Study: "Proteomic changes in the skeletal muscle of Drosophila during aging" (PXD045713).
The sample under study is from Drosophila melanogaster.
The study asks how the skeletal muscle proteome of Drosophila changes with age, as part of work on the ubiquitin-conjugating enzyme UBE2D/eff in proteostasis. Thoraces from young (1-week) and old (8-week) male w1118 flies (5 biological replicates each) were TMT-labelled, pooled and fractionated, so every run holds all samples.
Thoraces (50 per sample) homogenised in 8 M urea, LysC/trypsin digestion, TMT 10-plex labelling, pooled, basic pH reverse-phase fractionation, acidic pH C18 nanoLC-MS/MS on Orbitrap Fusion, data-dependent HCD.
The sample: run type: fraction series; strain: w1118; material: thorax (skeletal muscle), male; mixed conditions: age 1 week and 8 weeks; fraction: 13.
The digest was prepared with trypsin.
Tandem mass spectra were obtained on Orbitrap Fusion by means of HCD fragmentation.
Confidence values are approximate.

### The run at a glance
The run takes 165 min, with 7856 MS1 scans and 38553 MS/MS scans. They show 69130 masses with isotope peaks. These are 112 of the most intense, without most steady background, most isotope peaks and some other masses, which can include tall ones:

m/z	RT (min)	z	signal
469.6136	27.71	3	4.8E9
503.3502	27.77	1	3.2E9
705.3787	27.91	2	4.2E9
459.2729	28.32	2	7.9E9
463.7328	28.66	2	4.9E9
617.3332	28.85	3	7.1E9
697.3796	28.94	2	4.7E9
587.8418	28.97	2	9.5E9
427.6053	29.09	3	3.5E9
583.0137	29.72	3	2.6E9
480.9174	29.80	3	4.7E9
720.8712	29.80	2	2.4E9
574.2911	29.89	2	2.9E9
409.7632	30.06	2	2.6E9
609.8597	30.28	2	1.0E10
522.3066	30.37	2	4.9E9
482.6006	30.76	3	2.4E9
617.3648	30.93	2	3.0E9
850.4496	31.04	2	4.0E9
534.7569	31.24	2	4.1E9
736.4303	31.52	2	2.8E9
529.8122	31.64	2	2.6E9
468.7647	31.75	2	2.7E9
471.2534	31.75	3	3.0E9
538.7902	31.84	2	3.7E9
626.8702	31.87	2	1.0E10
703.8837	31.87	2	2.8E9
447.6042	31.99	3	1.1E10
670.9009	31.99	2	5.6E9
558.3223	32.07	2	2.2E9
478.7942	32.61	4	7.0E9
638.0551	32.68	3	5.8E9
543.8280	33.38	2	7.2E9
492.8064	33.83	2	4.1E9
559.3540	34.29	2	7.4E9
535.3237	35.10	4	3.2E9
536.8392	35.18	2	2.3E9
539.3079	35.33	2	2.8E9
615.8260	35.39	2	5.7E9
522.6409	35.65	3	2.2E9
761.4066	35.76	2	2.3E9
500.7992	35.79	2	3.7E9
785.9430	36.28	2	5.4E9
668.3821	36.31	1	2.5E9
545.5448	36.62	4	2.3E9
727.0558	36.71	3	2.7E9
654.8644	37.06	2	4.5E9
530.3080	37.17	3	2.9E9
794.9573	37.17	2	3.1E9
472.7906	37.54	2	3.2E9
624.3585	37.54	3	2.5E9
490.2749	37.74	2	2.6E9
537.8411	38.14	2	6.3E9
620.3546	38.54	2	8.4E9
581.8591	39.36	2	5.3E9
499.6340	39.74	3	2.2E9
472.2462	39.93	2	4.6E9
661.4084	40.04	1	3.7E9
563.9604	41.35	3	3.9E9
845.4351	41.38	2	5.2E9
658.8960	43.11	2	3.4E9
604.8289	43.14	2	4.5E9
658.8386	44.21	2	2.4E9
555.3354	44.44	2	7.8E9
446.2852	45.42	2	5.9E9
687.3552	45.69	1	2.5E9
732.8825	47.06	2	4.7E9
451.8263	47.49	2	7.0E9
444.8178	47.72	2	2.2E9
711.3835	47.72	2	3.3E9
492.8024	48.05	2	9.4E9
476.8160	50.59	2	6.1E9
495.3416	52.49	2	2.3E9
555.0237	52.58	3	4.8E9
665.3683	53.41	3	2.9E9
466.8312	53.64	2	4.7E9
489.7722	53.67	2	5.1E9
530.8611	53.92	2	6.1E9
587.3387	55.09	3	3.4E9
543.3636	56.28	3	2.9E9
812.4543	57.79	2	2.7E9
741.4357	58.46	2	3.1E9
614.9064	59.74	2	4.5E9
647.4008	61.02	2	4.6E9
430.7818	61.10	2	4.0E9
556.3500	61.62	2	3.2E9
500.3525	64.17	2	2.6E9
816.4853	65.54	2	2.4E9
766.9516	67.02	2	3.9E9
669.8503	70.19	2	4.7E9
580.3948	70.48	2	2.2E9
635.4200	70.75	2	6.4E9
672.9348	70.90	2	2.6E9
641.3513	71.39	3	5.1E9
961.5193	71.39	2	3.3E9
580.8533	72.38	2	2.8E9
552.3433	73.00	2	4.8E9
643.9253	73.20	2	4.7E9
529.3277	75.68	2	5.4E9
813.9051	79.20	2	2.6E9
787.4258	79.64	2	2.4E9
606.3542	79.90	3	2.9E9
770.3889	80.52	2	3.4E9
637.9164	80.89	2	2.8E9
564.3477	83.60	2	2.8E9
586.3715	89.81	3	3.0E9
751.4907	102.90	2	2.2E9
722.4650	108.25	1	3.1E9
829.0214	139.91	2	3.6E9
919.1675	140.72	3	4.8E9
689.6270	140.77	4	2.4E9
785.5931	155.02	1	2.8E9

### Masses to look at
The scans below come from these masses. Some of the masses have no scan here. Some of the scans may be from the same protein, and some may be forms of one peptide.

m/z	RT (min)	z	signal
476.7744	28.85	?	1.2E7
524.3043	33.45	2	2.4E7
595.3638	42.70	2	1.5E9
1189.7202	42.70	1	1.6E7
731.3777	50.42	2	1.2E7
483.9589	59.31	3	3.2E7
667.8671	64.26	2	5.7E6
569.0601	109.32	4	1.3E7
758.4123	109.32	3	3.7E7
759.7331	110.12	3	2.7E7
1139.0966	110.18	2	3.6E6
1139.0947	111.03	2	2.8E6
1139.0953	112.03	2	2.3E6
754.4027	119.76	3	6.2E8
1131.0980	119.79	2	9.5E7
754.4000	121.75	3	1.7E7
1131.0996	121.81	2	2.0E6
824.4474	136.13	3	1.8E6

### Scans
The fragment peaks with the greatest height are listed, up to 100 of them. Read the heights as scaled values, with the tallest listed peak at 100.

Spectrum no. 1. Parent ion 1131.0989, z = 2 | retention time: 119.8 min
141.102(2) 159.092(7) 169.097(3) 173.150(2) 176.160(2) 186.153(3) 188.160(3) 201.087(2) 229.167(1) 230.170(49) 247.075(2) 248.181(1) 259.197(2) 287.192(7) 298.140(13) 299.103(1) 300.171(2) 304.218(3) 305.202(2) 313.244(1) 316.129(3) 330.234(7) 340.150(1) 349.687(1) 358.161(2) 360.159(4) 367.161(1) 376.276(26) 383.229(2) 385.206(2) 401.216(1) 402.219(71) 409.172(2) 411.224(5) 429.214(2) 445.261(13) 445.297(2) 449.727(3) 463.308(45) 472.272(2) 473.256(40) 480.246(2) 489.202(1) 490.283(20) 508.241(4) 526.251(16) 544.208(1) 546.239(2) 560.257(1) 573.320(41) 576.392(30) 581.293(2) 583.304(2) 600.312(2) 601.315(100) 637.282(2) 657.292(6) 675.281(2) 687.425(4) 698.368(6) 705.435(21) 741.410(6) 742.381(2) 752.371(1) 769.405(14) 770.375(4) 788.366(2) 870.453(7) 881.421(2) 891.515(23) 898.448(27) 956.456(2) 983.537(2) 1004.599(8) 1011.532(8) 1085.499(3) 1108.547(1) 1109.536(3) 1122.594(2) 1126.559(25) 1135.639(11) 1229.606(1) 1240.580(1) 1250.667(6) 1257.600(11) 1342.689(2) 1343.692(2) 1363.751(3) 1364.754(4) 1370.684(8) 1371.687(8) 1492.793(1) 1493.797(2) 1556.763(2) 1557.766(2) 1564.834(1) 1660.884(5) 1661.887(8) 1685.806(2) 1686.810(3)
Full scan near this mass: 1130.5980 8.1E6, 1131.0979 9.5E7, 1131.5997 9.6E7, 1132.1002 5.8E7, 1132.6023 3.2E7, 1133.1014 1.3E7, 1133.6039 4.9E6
Likeliest peptide: [TMT6plex]-GDAQPAEIDMLWEISK[TMT6plex] [99%]
Protein: NADH dehydrogenase [ubiquinone] flavoprotein 1, mitochondrial (ND-51, Q9VMI3)
Fragment assignments: 141.102 is internal PA-CO | 159.092 is immonium W | 169.097 is internal PA | 201.087 is internal AE | 230.170 is tag ion | 247.075 is internal DM | 259.197 is a1 | 287.192 is b1 | 298.140 is internal PAE | 300.171 is internal LW | 316.129 is internal WE | 340.150 is internal EID-H2O | 358.161 is internal EID | 360.159 is internal IDM | 376.276 is y1 | 402.219 is b2 | 411.224 is internal PAEI | 429.214 is internal LWE | 445.261 is a3 | 445.297 is y2-H2O | 463.308 is y2 | 473.256 is b3 | 489.202 is internal EIDM | 526.251 is internal PAEID | 546.239 is internal DMLW | 560.257 is internal MLWE | 573.320 is a4 | 576.392 is y3 | 583.304 is b4-H2O | 601.315 is b4 | 657.292 is internal PAEIDM | 687.425 is y4-H2O | 698.368 is b5 | 705.435 is y4 | 741.410 is a6 | 769.405 is b6 | 870.453 is a7 | 881.421 is b7-NH3 | 891.515 is y5 | 898.448 is b7 | 983.537 is a8 | 1004.599 is y6 | 1011.532 is b8 | 1108.547 is b9-H2O | 1109.536 is b9-NH3 | 1122.594 is parent-NH3++ | 1126.559 is b9 | 1135.639 is y7 | 1229.606 is a10 | 1240.580 is b10-NH3 | 1250.667 is y8 | 1257.600 is b10 | 1342.689 is a11 | 1343.692 is a11 M+1 | 1363.751 is y9 | 1364.754 is y9 M+1 | 1370.684 is b11 | 1371.687 is b11 M+1 | 1492.793 is y10 | 1493.797 is y10 M+1 | 1556.763 is b12 | 1557.766 is b12 M+1 | 1660.884 is y12 | 1661.887 is y12 M+1 | 1685.806 is b13 | 1686.810 is b13 M+1

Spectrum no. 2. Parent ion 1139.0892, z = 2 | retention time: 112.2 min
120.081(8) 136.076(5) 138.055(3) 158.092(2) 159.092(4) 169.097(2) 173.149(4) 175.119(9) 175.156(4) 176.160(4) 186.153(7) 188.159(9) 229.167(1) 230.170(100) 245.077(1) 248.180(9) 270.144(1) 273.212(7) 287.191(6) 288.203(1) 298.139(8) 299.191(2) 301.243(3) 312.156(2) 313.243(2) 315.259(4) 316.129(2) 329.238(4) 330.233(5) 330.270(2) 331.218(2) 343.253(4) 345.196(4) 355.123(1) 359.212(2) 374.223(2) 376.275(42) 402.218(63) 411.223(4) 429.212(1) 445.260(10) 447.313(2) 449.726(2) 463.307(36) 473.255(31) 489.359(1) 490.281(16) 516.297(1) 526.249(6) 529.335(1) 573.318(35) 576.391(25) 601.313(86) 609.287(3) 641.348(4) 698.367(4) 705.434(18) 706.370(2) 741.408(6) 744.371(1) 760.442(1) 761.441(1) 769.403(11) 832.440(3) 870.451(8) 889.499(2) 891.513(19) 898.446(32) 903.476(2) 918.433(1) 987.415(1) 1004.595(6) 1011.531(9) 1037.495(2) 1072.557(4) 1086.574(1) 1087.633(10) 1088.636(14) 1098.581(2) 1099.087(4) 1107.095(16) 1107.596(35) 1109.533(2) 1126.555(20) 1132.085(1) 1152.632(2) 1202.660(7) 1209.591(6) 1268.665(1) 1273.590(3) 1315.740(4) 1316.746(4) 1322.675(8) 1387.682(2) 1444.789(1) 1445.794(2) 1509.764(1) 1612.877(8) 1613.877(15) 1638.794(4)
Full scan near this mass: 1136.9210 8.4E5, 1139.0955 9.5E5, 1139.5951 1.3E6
Against scan 1, the neutral mass is about 15.98 Da heavier. Shared peaks include scan 1's b8, b9, y1, y2, y3, y4, y5 and y6. Moved by the same mass: that scan's b10 to 1273.590.
Likeliest peptide: [TMT6plex]-GDAQPAEIDM[Oxidation]LWEISK[TMT6plex] [90%]
Protein: NADH dehydrogenase [ubiquinone] flavoprotein 1, mitochondrial (ND-51, Q9VMI3)
Fragment assignments: 159.092 is immonium W | 169.097 is internal PA | 230.170 is tag ion | 287.191 is b1 | 298.139 is internal PAE | 316.129 is internal WE | 374.223 is a2 | 376.275 is y1 | 402.218 is b2 | 411.223 is internal PAEI | 429.212 is internal LWE | 445.260 is a3 | 463.307 is y2 | 473.255 is b3 | 526.249 is internal PAEID | 573.318 is a4 | 576.391 is y3 | 601.313 is b4 | 698.367 is b5 | 705.434 is y4 | 741.408 is a6 | 769.403 is b6 | 870.451 is a7 | 891.513 is y5 | 898.446 is b7 | 1004.595 is y6 | 1011.531 is b8 | 1087.633 is y7-CH4SO | 1088.636 is y7-CH4SO M+1 | 1107.095 is parent-CH4SO++ | 1107.596 is parent-CH4SO++ M+1 | 1109.533 is b9-NH3 | 1126.555 is b9 | 1202.660 is y8-CH4SO | 1209.591 is b10-CH4SO | 1273.590 is b10 | 1315.740 is y9-CH4SO | 1316.746 is y9-CH4SO M+1 | 1322.675 is b11-CH4SO | 1444.789 is y10-CH4SO | 1445.794 is y10-CH4SO M+1 | 1612.877 is y12-CH4SO | 1613.877 is y12-CH4SO M+1

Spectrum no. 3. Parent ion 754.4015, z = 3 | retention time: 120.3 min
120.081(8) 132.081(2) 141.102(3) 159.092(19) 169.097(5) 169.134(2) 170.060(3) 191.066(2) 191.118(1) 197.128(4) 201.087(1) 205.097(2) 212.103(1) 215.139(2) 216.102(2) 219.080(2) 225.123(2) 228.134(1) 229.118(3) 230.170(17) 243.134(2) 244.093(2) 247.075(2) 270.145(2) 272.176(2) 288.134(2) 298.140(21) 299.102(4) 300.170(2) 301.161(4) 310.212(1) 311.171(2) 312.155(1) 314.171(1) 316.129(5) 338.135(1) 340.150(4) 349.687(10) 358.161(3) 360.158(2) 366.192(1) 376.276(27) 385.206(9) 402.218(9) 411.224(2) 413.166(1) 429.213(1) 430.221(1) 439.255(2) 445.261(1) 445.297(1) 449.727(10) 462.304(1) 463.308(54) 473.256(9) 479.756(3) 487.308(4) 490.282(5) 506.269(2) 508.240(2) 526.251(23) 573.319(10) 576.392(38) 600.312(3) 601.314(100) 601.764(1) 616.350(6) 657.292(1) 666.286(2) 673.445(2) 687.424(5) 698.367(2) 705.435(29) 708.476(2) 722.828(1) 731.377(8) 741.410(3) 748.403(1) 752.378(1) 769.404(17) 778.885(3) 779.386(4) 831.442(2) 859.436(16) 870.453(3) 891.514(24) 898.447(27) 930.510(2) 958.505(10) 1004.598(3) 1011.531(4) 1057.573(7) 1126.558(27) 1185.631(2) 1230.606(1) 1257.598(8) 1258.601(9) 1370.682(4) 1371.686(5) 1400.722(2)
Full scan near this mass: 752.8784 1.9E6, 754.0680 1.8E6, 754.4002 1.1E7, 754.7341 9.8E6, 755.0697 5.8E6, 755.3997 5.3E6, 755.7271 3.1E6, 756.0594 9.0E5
The same neutral mass as scan 1, at another charge and at about the same time. Shared peaks include that scan's b10, b11, y1, y2, y3, y4, y5 and y6.
Likeliest peptide: [TMT6plex]-GDAQPAEIDMLWEISK[TMT6plex] [99%]
Protein: NADH dehydrogenase [ubiquinone] flavoprotein 1, mitochondrial (ND-51, Q9VMI3)
Fragment assignments: 141.102 is internal PA-CO | 159.092 is immonium W | 169.097 is internal PA | 201.087 is internal AE | 215.139 is internal EI-CO | 219.080 is internal DM-CO | 225.123 is internal EI-H2O | 229.118 is internal ID | 230.170 is tag ion | 243.134 is internal EI | 247.075 is internal DM | 272.176 is internal LW-CO | 288.134 is internal WE-CO | 298.140 is internal PAE | 300.170 is internal LW | 314.171 is internal AEI | 316.129 is internal WE | 340.150 is internal EID-H2O | 358.161 is internal EID | 360.158 is internal IDM | 376.276 is y1 | 402.218 is b2 | 411.224 is internal PAEI | 429.213 is internal LWE | 445.261 is a3 | 445.297 is y2-H2O | 463.308 is y2 | 473.256 is b3 | 526.251 is internal PAEID | 573.319 is a4 | 576.392 is y3 | 601.314 is b4 | 657.292 is internal PAEIDM | 687.424 is y4-H2O | 698.367 is b5 | 705.435 is y4 | 741.410 is a6 | 748.403 is parent-H2O+++ | 752.378 is b6-NH3 | 769.404 is b6 | 870.453 is a7 | 891.514 is y5 | 898.447 is b7 | 1004.598 is y6 | 1011.531 is b8 | 1126.558 is b9 | 1257.598 is b10 | 1258.601 is b10 M+1 | 1370.682 is b11 | 1371.686 is b11 M+1

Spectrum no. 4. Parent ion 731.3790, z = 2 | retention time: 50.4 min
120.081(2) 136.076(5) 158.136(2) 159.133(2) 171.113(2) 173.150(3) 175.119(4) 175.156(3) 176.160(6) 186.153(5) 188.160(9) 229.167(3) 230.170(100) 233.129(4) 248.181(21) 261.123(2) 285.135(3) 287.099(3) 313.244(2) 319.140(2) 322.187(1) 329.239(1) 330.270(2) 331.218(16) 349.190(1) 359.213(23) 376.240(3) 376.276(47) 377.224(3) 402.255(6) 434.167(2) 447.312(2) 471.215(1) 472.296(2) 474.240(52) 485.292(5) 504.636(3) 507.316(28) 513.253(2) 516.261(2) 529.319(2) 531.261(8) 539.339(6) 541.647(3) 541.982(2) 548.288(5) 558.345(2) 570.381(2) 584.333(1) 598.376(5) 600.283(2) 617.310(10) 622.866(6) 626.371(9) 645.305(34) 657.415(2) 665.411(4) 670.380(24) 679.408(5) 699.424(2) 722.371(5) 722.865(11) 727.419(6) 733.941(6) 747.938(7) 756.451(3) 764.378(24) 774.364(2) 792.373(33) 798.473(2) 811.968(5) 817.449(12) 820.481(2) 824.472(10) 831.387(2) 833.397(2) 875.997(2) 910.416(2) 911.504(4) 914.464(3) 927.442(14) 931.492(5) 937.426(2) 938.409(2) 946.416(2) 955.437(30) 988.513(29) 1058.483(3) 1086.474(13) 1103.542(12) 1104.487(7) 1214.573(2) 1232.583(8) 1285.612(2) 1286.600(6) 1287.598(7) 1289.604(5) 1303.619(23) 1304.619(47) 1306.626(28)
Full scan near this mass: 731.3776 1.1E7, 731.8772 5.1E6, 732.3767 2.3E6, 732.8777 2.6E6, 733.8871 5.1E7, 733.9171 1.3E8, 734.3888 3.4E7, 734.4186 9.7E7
Likeliest peptide: [TMT6plex]-EDGNFYMK[TMT6plex] [99%]
Protein: DNA polymerase interacting tetratricopeptide repeat-containing, protein of 47 kDa (Dpit47, A1Z6M6)
Fragment assignments: 120.081 is immonium F | 136.076 is immonium Y | 230.170 is tag ion | 287.099 is internal DGN | 319.140 is internal GNF | 331.218 is a1 | 359.213 is b1 | 376.276 is y1 | 434.167 is internal DGNF | 474.240 is b2 | 507.316 is y2 | 513.253 is b3-H2O | 531.261 is b3 | 617.310 is a4 | 645.305 is b4 | 670.380 is y3 | 722.371 is parent-H2O++ | 722.865 is parent-NH3++ | 764.378 is a5 | 774.364 is b5-H2O | 792.373 is b5 | 817.449 is y4 | 914.464 is y5-NH3 | 927.442 is a6 | 931.492 is y5 | 937.426 is b6-H2O | 938.409 is b6-NH3 | 955.437 is b6 | 988.513 is y6 | 1058.483 is a7 | 1086.474 is b7 | 1103.542 is y7

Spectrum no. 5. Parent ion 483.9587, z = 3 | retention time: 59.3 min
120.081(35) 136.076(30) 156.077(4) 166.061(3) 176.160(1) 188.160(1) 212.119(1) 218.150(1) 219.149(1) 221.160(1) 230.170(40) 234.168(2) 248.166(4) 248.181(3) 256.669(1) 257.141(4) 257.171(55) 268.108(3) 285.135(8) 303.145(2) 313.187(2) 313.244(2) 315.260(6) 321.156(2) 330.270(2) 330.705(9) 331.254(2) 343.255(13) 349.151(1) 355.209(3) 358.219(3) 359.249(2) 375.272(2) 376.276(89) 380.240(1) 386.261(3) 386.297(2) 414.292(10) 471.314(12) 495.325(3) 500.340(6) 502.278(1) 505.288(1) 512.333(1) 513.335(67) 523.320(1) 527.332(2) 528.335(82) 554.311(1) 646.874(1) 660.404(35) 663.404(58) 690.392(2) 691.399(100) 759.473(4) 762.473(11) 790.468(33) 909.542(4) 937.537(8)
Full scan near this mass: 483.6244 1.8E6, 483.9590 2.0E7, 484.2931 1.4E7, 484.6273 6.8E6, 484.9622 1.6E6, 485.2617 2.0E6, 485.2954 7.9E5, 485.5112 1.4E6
Likeliest peptide: [TMT6plex]-LAGGYVFHK[TMT6plex] [99%]
Protein: Muscle LIM protein Mlp84B (Mlp84B, Q24400)
Fragment assignments: 120.081 is immonium F | 136.076 is immonium Y | 230.170 is tag ion | 257.141 is internal FH-CO | 257.171 is y2++ | 285.135 is internal FH | 315.260 is a1 | 330.705 is y3++ | 343.255 is b1 | 349.151 is internal AGGY | 359.249 is y1-NH3 | 376.276 is y1 | 380.240 is y4++ | 386.297 is a2 | 414.292 is b2 | 471.314 is b3 | 495.325 is y2-H2O | 500.340 is a4 | 513.335 is y2 | 528.335 is b4 | 554.311 is y8++ | 660.404 is y3 | 663.404 is a5 | 691.399 is b5 | 759.473 is y4 | 762.473 is a6 | 790.468 is b6 | 909.542 is a7 | 937.537 is b7

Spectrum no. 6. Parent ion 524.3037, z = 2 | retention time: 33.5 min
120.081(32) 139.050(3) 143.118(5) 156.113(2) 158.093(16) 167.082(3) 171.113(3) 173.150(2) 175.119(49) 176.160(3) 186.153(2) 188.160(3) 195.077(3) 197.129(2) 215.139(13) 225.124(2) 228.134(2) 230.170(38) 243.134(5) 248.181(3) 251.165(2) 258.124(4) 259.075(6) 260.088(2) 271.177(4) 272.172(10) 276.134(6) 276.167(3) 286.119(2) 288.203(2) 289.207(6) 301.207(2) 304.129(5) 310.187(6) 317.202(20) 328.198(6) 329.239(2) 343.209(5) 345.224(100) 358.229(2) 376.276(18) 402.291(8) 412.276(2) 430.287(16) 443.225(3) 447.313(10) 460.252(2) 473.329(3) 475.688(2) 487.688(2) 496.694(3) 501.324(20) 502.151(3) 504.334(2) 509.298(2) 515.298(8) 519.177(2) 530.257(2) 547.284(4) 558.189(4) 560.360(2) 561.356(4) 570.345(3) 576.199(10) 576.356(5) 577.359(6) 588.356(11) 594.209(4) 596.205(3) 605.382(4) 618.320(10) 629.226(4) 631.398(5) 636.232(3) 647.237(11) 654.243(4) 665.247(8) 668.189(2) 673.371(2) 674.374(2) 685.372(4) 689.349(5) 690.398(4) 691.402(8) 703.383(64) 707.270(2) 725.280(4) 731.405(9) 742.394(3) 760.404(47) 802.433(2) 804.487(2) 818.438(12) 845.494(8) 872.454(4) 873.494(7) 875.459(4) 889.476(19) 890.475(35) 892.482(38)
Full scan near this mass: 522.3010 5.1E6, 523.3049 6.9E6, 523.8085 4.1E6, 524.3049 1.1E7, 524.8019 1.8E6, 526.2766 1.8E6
Likeliest peptide: [TMT6plex]-SIASDGLR [99%]
Protein: Isoform O of High affinity cAMP-specific and IBMX-insensitive 3',5'-cyclic phosphodiesterase 8 (Pde8, Q6NNF2-5) (or a close relative)
Fragment assignments: 143.118 is internal GL-CO | 158.093 is y1-NH3 | 171.113 is internal GL | 175.119 is y1 | 230.170 is tag ion | 260.088 is internal SDG | 271.177 is y2-NH3 | 288.203 is y2 | 289.207 is a1 | 317.202 is b1 | 328.198 is y3-NH3 | 345.224 is y3 | 402.291 is a2 | 412.276 is b2-H2O | 430.287 is b2 | 443.225 is y4-NH3 | 460.252 is y4 | 473.329 is a3 | 501.324 is b3 | 515.298 is parent-H2O++ | 530.257 is y5-NH3 | 547.284 is y5 | 560.360 is a4 | 570.345 is b4-H2O | 588.356 is b4 | 618.320 is y6 | 685.372 is b5-H2O | 703.383 is b5 | 731.405 is y7 | 742.394 is b6-H2O | 760.404 is b6 | 845.494 is a7 | 873.494 is b7

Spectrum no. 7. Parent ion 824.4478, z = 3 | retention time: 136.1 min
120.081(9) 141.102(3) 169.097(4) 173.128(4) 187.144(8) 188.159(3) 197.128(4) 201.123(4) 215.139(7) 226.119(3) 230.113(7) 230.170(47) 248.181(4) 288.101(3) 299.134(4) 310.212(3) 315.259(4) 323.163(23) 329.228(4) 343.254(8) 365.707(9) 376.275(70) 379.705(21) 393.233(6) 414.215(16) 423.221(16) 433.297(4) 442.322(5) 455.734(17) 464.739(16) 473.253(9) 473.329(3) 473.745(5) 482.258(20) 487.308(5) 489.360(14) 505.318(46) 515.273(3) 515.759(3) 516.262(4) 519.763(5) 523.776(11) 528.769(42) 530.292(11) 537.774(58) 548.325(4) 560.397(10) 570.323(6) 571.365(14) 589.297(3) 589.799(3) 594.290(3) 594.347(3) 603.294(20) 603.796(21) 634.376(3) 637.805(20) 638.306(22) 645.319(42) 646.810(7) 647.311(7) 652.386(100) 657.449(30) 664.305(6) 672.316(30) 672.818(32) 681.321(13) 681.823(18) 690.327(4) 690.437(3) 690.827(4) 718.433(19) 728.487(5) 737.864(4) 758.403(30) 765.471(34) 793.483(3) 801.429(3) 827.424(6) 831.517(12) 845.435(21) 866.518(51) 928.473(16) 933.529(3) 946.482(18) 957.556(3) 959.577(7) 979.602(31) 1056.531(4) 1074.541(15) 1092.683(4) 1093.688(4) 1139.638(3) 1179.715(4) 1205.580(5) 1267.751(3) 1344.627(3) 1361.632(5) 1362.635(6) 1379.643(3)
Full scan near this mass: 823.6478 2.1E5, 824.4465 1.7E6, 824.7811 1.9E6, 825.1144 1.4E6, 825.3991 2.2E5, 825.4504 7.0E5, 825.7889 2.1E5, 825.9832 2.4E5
Likeliest peptide: [TMT6plex]-YHDLSTQMSSILTIFEK[TMT6plex] [99%]
Protein: Exocyst complex component 7 (Exo70, Q9VSJ8)
Fragment assignments: 120.081 is immonium F | 173.128 is internal LS-CO | 187.144 is internal LT-CO | 197.128 is internal LT-H2O | 201.123 is internal LS | 215.139 is internal LT | 230.113 is internal TQ | 230.170 is tag ion | 323.163 is b3++ | 376.275 is y1 | 379.705 is b4++ | 393.233 is b1 | 414.215 is b5-H2O++ | 423.221 is b5++ | 464.739 is b6-H2O++ | 473.745 is b6++ | 487.308 is y2-H2O | 505.318 is y2 | 528.769 is b7-H2O++ | 530.292 is b2 | 537.774 is b7++ | 594.290 is b8-H2O++ | 603.294 is b8++ | 603.796 is b8++ M+1 | 634.376 is y3-H2O | 637.805 is b9-H2O++ | 638.306 is b9-H2O++ M+1 | 645.319 is b3 | 646.810 is b9++ | 647.311 is b9++ M+1 | 652.386 is y3 | 681.321 is b10-H2O++ | 681.823 is b10-H2O++ M+1 | 690.327 is b10++ | 690.827 is b10++ M+1 | 737.864 is b11-H2O++ | 758.403 is b4 | 765.471 is y4 | 827.424 is b5-H2O | 845.435 is b5 | 866.518 is y5 | 928.473 is b6-H2O | 946.482 is b6 | 979.602 is y6 | 1056.531 is b7-H2O | 1074.541 is b7 | 1092.683 is y7 | 1093.688 is y7 M+1 | 1179.715 is y8 | 1205.580 is b8 | 1361.632 is b10-H2O | 1362.635 is b10-H2O M+1 | 1379.643 is b10

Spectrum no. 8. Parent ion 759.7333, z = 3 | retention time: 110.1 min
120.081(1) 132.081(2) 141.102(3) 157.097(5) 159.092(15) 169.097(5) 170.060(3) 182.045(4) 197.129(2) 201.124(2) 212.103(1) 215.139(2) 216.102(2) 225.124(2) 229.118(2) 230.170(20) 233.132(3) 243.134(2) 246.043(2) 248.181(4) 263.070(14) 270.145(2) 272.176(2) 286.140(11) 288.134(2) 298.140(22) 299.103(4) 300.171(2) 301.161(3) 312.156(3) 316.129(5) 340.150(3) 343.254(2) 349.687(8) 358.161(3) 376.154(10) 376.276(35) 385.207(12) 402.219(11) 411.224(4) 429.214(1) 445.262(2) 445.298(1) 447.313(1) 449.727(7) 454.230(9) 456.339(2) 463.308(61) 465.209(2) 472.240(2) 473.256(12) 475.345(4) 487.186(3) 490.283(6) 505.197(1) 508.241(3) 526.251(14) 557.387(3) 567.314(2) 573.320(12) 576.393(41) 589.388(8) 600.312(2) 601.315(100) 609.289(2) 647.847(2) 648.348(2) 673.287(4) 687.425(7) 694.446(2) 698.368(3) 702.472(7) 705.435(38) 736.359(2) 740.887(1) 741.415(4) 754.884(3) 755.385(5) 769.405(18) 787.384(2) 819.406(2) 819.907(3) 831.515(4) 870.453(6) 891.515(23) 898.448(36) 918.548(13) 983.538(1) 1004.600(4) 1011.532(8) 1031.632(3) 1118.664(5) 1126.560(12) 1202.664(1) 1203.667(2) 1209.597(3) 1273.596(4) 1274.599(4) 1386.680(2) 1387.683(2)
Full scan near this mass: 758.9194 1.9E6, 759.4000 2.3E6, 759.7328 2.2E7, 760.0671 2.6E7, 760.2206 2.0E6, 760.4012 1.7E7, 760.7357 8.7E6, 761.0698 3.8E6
Same neutral mass as scan 2, in a different charge state, but 2 min earlier. The peaks in common include that scan's b9, b10, y1, y2, y3, y4, y5 and y6.
Likeliest peptide: [TMT6plex]-GDAQPAEIDM[Oxidation]LWEISK[TMT6plex] [99%]
Protein: NADH dehydrogenase [ubiquinone] flavoprotein 1, mitochondrial (ND-51, Q9VMI3)
Fragment assignments: 141.102 is internal PA-CO | 159.092 is immonium W | 169.097 is internal PA | 201.124 is internal IS | 215.139 is internal EI-CO | 225.124 is internal EI-H2O | 229.118 is internal ID | 230.170 is tag ion | 243.134 is internal EI | 263.070 is internal DM[Oxidation] | 272.176 is internal LW-CO | 288.134 is internal WE-CO | 298.140 is internal PAE | 300.171 is internal LW | 316.129 is internal WE | 340.150 is internal EID-H2O | 358.161 is internal EID | 376.154 is internal IDM[Oxidation] | 376.276 is y1 | 402.219 is b2 | 411.224 is internal PAEI | 429.214 is internal LWE | 445.262 is a3 | 445.298 is y2-H2O | 463.308 is y2 | 473.256 is b3 | 505.197 is internal EIDM[Oxidation] | 526.251 is internal PAEID | 567.314 is y7-H2O++ | 573.320 is a4 | 576.393 is y3 | 601.315 is b4 | 673.287 is internal PAEIDM[Oxidation] | 687.425 is y4-H2O | 698.368 is b5 | 705.435 is y4 | 741.415 is a6 | 769.405 is b6 | 870.453 is a7 | 891.515 is y5 | 898.448 is b7 | 983.538 is a8 | 1004.600 is y6 | 1011.532 is b8 | 1126.560 is b9 | 1202.664 is y8-CH4SO | 1203.667 is y8-CH4SO M+1 | 1209.597 is b10-CH4SO | 1273.596 is b10 | 1274.599 is b10 M+1 | 1386.680 is b11 | 1387.683 is b11 M+1

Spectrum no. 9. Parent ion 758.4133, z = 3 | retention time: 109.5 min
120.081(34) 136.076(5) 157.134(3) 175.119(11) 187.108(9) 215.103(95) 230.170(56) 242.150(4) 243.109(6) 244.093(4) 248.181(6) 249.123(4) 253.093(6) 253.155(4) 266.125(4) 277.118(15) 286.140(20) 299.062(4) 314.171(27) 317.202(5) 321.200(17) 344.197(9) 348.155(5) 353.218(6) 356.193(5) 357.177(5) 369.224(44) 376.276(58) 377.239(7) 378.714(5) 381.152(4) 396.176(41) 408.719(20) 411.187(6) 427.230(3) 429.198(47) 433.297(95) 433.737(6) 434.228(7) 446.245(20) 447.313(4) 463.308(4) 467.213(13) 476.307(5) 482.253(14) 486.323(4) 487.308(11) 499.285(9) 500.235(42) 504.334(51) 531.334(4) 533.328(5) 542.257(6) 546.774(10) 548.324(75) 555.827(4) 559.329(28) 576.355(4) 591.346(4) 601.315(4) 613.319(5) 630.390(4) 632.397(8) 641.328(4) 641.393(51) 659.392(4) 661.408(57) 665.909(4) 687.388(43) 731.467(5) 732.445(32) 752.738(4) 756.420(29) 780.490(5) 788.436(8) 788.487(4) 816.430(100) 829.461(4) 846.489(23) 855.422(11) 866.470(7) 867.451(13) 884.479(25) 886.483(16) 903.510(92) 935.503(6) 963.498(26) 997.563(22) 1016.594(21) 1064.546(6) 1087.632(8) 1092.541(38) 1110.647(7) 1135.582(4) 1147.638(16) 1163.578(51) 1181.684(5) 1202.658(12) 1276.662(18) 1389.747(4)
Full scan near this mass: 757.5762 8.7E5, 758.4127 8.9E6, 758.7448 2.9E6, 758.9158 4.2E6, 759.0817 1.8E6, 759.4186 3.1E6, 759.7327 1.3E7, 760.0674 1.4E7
Likeliest peptide: [TMT6plex]-SELQEFEALLQDHQK[TMT6plex] [99%]
Protein: COP9 signalosome complex subunit 4 (CSN4, Q9V345)
Fragment assignments: 120.081 is immonium F | 230.170 is tag ion | 314.171 is internal EAL | 317.202 is b1 | 321.200 is y3++ | 348.155 is internal FEA | 357.177 is internal LQD | 376.276 is y1 | 378.714 is y4++ | 381.152 is internal QDH | 433.737 is y5-H2O++ | 434.228 is y5-NH3++ | 446.245 is b2 | 486.323 is y2-H2O | 487.308 is y2-NH3 | 499.285 is y6++ | 500.235 is internal ELQE | 504.334 is y2 | 531.334 is a3 | 555.827 is y7++ | 559.329 is b3 | 591.346 is y8++ | 641.393 is y3 | 659.392 is a4 | 687.388 is b4 | 752.738 is parent-NH3+++ | 756.420 is y4 | 788.436 is a5 | 816.430 is b5 | 866.470 is y5-H2O | 867.451 is y5-NH3 | 884.479 is y5 | 935.503 is a6 | 963.498 is b6 | 997.563 is y6 | 1064.546 is a7 | 1092.541 is b7 | 1110.647 is y7 | 1135.582 is a8 | 1163.578 is b8 | 1181.684 is y8 | 1276.662 is b9 | 1389.747 is b10

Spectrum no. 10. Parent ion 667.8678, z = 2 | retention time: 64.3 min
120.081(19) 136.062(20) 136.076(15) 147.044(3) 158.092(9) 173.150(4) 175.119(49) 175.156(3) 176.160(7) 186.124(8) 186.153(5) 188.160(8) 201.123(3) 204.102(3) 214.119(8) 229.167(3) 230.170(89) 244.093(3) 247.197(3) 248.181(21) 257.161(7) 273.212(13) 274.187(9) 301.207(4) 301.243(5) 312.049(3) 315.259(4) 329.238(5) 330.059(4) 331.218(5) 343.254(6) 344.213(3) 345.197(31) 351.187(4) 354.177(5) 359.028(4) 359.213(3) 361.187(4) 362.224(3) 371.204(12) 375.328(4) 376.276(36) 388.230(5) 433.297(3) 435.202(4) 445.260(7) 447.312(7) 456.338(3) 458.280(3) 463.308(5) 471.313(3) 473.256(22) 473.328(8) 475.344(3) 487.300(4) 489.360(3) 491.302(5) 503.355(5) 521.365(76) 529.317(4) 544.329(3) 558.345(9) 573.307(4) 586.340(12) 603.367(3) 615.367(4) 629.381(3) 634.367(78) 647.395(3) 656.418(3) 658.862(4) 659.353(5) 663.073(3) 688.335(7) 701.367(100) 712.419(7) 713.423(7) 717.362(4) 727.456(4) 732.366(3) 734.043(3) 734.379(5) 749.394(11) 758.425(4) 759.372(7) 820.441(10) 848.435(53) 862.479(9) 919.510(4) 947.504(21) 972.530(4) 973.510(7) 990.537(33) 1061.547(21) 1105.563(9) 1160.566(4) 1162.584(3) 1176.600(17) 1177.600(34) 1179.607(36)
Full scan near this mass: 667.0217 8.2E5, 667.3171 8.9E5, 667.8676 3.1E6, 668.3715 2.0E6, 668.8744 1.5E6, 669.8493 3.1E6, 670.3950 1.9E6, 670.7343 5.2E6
Likeliest peptide: [TMT6plex]-DQLDFVNVR [99%]
Protein: Fibroblast growth factor receptor homolog 1 (htl, Q07407)
Fragment assignments: 120.081 is immonium F | 158.092 is y1-NH3 | 175.119 is y1 | 186.124 is internal VN-CO | 214.119 is internal VN | 230.170 is tag ion | 257.161 is y2-NH3 | 274.187 is y2 | 345.197 is b1 | 361.187 is internal FVN | 371.204 is y3-NH3 | 388.230 is y3 | 445.260 is a2 | 473.256 is b2 | 487.300 is y4 | 558.345 is a3 | 586.340 is b3 | 634.367 is y5 | 658.862 is parent-H2O++ | 659.353 is parent-NH3++ | 701.367 is b4 | 732.366 is y6-NH3 | 749.394 is y6 | 820.441 is a5 | 848.435 is b5 | 862.479 is y7 | 919.510 is a6 | 947.504 is b6 | 972.530 is y8-H2O | 973.510 is y8-NH3 | 990.537 is y8 | 1061.547 is b7

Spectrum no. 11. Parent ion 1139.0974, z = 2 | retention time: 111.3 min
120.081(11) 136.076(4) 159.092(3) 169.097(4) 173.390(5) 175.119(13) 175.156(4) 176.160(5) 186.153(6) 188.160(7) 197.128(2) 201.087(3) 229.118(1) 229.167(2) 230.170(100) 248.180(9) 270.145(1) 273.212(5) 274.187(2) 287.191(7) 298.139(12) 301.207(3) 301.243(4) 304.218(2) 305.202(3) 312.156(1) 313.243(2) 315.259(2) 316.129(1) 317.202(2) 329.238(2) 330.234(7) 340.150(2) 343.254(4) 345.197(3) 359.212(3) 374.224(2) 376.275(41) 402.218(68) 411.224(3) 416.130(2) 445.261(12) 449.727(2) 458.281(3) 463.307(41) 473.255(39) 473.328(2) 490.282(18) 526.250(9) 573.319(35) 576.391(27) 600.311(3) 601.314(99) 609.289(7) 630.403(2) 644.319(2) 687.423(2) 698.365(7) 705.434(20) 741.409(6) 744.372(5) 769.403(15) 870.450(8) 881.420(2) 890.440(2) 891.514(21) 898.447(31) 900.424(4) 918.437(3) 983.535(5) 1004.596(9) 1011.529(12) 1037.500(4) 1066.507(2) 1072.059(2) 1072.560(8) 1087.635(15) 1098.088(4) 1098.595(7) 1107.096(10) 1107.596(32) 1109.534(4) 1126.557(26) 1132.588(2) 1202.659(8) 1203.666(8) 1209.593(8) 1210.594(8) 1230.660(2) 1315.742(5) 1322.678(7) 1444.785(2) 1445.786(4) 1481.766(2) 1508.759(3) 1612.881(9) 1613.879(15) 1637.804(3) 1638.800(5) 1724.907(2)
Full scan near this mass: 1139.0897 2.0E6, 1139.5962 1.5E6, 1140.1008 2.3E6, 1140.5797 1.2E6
The same neutral mass as scan 8, at another charge. Shared peaks include scan 8's b8, b9, y1, y2, y3, y4, y5 and y6.
Likeliest peptide: [TMT6plex]-GDAQPAEIDM[Oxidation]LWEISK[TMT6plex] [99%]
Protein: NADH dehydrogenase [ubiquinone] flavoprotein 1, mitochondrial (ND-51, Q9VMI3)
Fragment assignments: 159.092 is immonium W | 169.097 is internal PA | 201.087 is internal AE | 229.118 is internal ID | 230.170 is tag ion | 287.191 is b1 | 298.139 is internal PAE | 316.129 is internal WE | 374.224 is a2 | 376.275 is y1 | 402.218 is b2 | 411.224 is internal PAEI | 445.261 is a3 | 463.307 is y2 | 473.255 is b3 | 526.250 is internal PAEID | 573.319 is a4 | 576.391 is y3 | 601.314 is b4 | 687.423 is y4-H2O | 698.365 is b5 | 705.434 is y4 | 741.409 is a6 | 769.403 is b6 | 870.450 is a7 | 881.420 is b7-NH3 | 891.514 is y5 | 898.447 is b7 | 983.535 is a8 | 1004.596 is y6 | 1011.529 is b8 | 1087.635 is y7-CH4SO | 1107.096 is parent-CH4SO++ | 1109.534 is b9-NH3 | 1126.557 is b9 | 1202.659 is y8-CH4SO | 1203.666 is y8-CH4SO M+1 | 1209.593 is b10-CH4SO | 1210.594 is b10-CH4SO M+1 | 1315.742 is y9-CH4SO | 1322.678 is b11-CH4SO | 1444.785 is y10-CH4SO | 1508.759 is b12-CH4SO | 1612.881 is y12-CH4SO | 1613.879 is y12-CH4SO M+1 | 1637.804 is b13-CH4SO | 1638.800 is b13-CH4SO M+1

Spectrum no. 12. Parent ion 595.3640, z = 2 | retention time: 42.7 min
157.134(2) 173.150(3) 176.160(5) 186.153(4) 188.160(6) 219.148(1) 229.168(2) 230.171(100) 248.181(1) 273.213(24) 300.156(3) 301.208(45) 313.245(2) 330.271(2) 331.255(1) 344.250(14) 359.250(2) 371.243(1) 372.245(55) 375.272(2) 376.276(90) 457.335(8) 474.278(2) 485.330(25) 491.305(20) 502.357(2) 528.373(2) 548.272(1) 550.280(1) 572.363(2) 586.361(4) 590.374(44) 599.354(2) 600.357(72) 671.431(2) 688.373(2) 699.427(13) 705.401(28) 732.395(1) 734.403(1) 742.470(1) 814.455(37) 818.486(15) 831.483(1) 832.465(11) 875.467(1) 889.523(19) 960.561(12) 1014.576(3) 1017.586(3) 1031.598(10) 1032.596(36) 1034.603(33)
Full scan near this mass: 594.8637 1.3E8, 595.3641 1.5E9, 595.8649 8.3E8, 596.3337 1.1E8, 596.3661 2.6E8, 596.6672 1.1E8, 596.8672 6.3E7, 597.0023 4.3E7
Likeliest peptide: [TMT6plex]-AAIDVDK[TMT6plex] [99%]
Protein: Muscle LIM protein Mlp84B (Mlp84B, Q24400)
Fragment assignments: 230.171 is tag ion | 273.213 is a1 | 300.156 is internal AID | 301.208 is b1 | 344.250 is a2 | 359.250 is y1-NH3 | 372.245 is b2 | 376.276 is y1 | 457.335 is a3 | 474.278 is y2-NH3 | 485.330 is b3 | 491.305 is y2 | 572.363 is y3-H2O | 586.361 is parent-H2O++ | 590.374 is y3 | 600.357 is b4 | 671.431 is a5 | 688.373 is y4-NH3 | 699.427 is b5 | 705.401 is y4 | 814.455 is b6 | 818.486 is y5 | 889.523 is y6

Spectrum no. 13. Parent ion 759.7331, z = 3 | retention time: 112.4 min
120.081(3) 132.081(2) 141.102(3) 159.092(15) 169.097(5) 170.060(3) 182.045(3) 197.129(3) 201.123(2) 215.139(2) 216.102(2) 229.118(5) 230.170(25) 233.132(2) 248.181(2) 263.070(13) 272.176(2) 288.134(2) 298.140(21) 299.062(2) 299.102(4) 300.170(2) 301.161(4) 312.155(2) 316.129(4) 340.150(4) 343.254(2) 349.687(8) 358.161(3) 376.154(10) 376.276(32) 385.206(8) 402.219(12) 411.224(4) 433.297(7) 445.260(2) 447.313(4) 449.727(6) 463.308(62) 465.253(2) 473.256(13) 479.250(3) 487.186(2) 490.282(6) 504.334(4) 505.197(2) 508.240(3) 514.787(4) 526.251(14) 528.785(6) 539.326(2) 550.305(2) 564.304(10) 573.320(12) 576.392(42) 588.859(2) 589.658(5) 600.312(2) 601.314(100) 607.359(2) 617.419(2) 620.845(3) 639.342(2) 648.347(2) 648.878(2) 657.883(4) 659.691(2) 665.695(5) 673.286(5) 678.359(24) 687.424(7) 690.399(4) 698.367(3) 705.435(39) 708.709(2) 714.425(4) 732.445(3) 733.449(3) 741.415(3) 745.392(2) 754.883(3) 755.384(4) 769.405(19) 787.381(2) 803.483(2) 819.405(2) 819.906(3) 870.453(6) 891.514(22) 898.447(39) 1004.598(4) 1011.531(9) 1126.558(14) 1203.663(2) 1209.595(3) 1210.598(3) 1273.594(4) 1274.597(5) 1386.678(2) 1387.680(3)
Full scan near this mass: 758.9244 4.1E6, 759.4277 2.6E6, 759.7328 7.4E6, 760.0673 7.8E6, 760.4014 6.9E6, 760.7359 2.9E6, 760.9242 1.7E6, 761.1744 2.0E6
Same precursor as scan 8, but 2 min later. The peaks in common include that scan's b10, b11, y1, y2, y3, y4, y5 and y6.
Likeliest peptide: [TMT6plex]-GDAQPAEIDM[Oxidation]LWEISK[TMT6plex] [99%]
Protein: NADH dehydrogenase [ubiquinone] flavoprotein 1, mitochondrial (ND-51, Q9VMI3)
Fragment assignments: 141.102 is internal PA-CO | 159.092 is immonium W | 169.097 is internal PA | 201.123 is internal IS | 229.118 is internal ID | 230.170 is tag ion | 263.070 is internal DM[Oxidation] | 272.176 is internal LW-CO | 288.134 is internal WE-CO | 298.140 is internal PAE | 300.170 is internal LW | 316.129 is internal WE | 340.150 is internal EID-H2O | 358.161 is internal EID | 376.154 is internal IDM[Oxidation] | 376.276 is y1 | 402.219 is b2 | 411.224 is internal PAEI | 445.260 is a3 | 463.308 is y2 | 473.256 is b3 | 505.197 is internal EIDM[Oxidation] | 526.251 is internal PAEID | 573.320 is a4 | 576.392 is y3 | 601.314 is b4 | 673.286 is internal PAEIDM[Oxidation] | 687.424 is y4-H2O | 698.367 is b5 | 705.435 is y4 | 741.415 is a6 | 769.405 is b6 | 870.453 is a7 | 891.514 is y5 | 898.447 is b7 | 1004.598 is y6 | 1011.531 is b8 | 1126.558 is b9 | 1209.595 is b10-CH4SO | 1210.598 is b10-CH4SO M+1 | 1273.594 is b10 | 1274.597 is b10 M+1 | 1386.678 is b11 | 1387.680 is b11 M+1

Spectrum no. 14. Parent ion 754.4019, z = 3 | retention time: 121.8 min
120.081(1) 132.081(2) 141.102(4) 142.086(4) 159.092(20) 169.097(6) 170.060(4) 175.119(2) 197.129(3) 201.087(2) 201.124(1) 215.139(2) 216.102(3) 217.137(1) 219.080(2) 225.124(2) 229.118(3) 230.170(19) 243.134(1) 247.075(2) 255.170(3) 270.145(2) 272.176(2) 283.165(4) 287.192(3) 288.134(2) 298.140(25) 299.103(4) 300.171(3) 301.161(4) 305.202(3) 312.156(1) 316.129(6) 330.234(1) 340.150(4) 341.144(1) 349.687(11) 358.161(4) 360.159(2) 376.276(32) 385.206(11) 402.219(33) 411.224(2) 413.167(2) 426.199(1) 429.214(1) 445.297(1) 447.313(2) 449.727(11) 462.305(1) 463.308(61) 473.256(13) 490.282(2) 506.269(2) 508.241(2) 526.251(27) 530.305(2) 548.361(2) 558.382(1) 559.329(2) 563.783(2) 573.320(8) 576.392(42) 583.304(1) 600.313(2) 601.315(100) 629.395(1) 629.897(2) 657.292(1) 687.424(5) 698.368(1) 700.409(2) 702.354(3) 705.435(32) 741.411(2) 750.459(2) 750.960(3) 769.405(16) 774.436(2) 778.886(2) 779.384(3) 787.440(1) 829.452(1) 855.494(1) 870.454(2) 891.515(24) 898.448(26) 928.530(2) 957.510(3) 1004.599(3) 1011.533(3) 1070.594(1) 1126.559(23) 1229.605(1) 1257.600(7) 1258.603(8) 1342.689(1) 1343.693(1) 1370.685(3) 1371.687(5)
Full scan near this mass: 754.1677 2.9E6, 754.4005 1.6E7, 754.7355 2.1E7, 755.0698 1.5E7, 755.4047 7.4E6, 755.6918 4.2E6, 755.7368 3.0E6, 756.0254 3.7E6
Same neutral mass as scan 1, at another charge, but 2 min later. Shared peaks include scan 1's b10, b11, y1, y2, y3, y4, y5 and y6.
Likeliest peptide: [TMT6plex]-GDAQPAEIDMLWEISK[TMT6plex] [99%]
Protein: NADH dehydrogenase [ubiquinone] flavoprotein 1, mitochondrial (ND-51, Q9VMI3)
Fragment assignments: 141.102 is internal PA-CO | 159.092 is immonium W | 169.097 is internal PA | 201.087 is internal AE | 201.124 is internal IS | 215.139 is internal EI-CO | 219.080 is internal DM-CO | 225.124 is internal EI-H2O | 229.118 is internal ID | 230.170 is tag ion | 243.134 is internal EI | 247.075 is internal DM | 272.176 is internal LW-CO | 287.192 is b1 | 288.134 is internal WE-CO | 298.140 is internal PAE | 300.171 is internal LW | 316.129 is internal WE | 340.150 is internal EID-H2O | 358.161 is internal EID | 360.159 is internal IDM | 376.276 is y1 | 402.219 is b2 | 411.224 is internal PAEI | 426.199 is internal QPAE | 429.214 is internal LWE | 445.297 is y2-H2O | 463.308 is y2 | 473.256 is b3 | 526.251 is internal PAEID | 558.382 is y3-H2O | 573.320 is a4 | 576.392 is y3 | 583.304 is b4-H2O | 601.315 is b4 | 657.292 is internal PAEIDM | 687.424 is y4-H2O | 698.368 is b5 | 705.435 is y4 | 741.411 is a6 | 769.405 is b6 | 870.454 is a7 | 891.515 is y5 | 898.448 is b7 | 1004.599 is y6 | 1011.533 is b8 | 1126.559 is b9 | 1229.605 is a10 | 1257.600 is b10 | 1258.603 is b10 M+1 | 1342.689 is a11 | 1343.693 is a11 M+1 | 1370.685 is b11 | 1371.687 is b11 M+1

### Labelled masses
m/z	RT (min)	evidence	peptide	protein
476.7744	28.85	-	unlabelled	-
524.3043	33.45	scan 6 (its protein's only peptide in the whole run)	[TMT6plex]-SIASDGLR	Pde8 (or a close relative) (rests on one peptide)
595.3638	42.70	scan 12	[TMT6plex]-AAIDVDK[TMT6plex]	Mlp84B
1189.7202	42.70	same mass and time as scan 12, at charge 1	[TMT6plex]-AAIDVDK[TMT6plex]	Mlp84B
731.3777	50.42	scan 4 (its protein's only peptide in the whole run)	[TMT6plex]-EDGNFYMK[TMT6plex]	Dpit47 (rests on one peptide)
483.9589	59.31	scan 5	[TMT6plex]-LAGGYVFHK[TMT6plex]	Mlp84B
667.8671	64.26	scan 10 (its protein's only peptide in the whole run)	[TMT6plex]-DQLDFVNVR	htl (rests on one peptide)
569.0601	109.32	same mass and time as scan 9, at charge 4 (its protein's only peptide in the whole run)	[TMT6plex]-SELQEFEALLQDHQK[TMT6plex]	CSN4 (rests on one peptide)
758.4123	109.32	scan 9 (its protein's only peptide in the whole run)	[TMT6plex]-SELQEFEALLQDHQK[TMT6plex]	CSN4 (rests on one peptide)
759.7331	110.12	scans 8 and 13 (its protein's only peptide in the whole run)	[TMT6plex]-GDAQPAEIDM[Oxidation]LWEISK[TMT6plex]	ND-51 (rests on one peptide)
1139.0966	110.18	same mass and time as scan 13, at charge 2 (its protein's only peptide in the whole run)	[TMT6plex]-GDAQPAEIDM[Oxidation]LWEISK[TMT6plex]	ND-51 (rests on one peptide)
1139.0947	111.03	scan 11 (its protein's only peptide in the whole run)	[TMT6plex]-GDAQPAEIDM[Oxidation]LWEISK[TMT6plex]	ND-51 (rests on one peptide)
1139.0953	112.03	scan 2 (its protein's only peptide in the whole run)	[TMT6plex]-GDAQPAEIDM[Oxidation]LWEISK[TMT6plex]	ND-51 (rests on one peptide)
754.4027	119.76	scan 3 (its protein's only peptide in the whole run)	[TMT6plex]-GDAQPAEIDMLWEISK[TMT6plex]	ND-51 (rests on one peptide)
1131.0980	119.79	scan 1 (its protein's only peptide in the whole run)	[TMT6plex]-GDAQPAEIDMLWEISK[TMT6plex]	ND-51 (rests on one peptide)
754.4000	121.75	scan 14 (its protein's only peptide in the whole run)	[TMT6plex]-GDAQPAEIDMLWEISK[TMT6plex]	ND-51 (rests on one peptide)
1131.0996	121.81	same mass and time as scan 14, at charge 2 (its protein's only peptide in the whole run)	[TMT6plex]-GDAQPAEIDMLWEISK[TMT6plex]	ND-51 (rests on one peptide)
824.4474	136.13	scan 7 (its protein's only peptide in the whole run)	[TMT6plex]-YHDLSTQMSSILTIFEK[TMT6plex]	Exo70 (rests on one peptide)

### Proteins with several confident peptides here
- Scans 5 and 12: 2 peptides of Muscle LIM protein Mlp84B (Mlp84B, Q24400). These scans cover residues 26-34 and 207-213 of its 495 residues.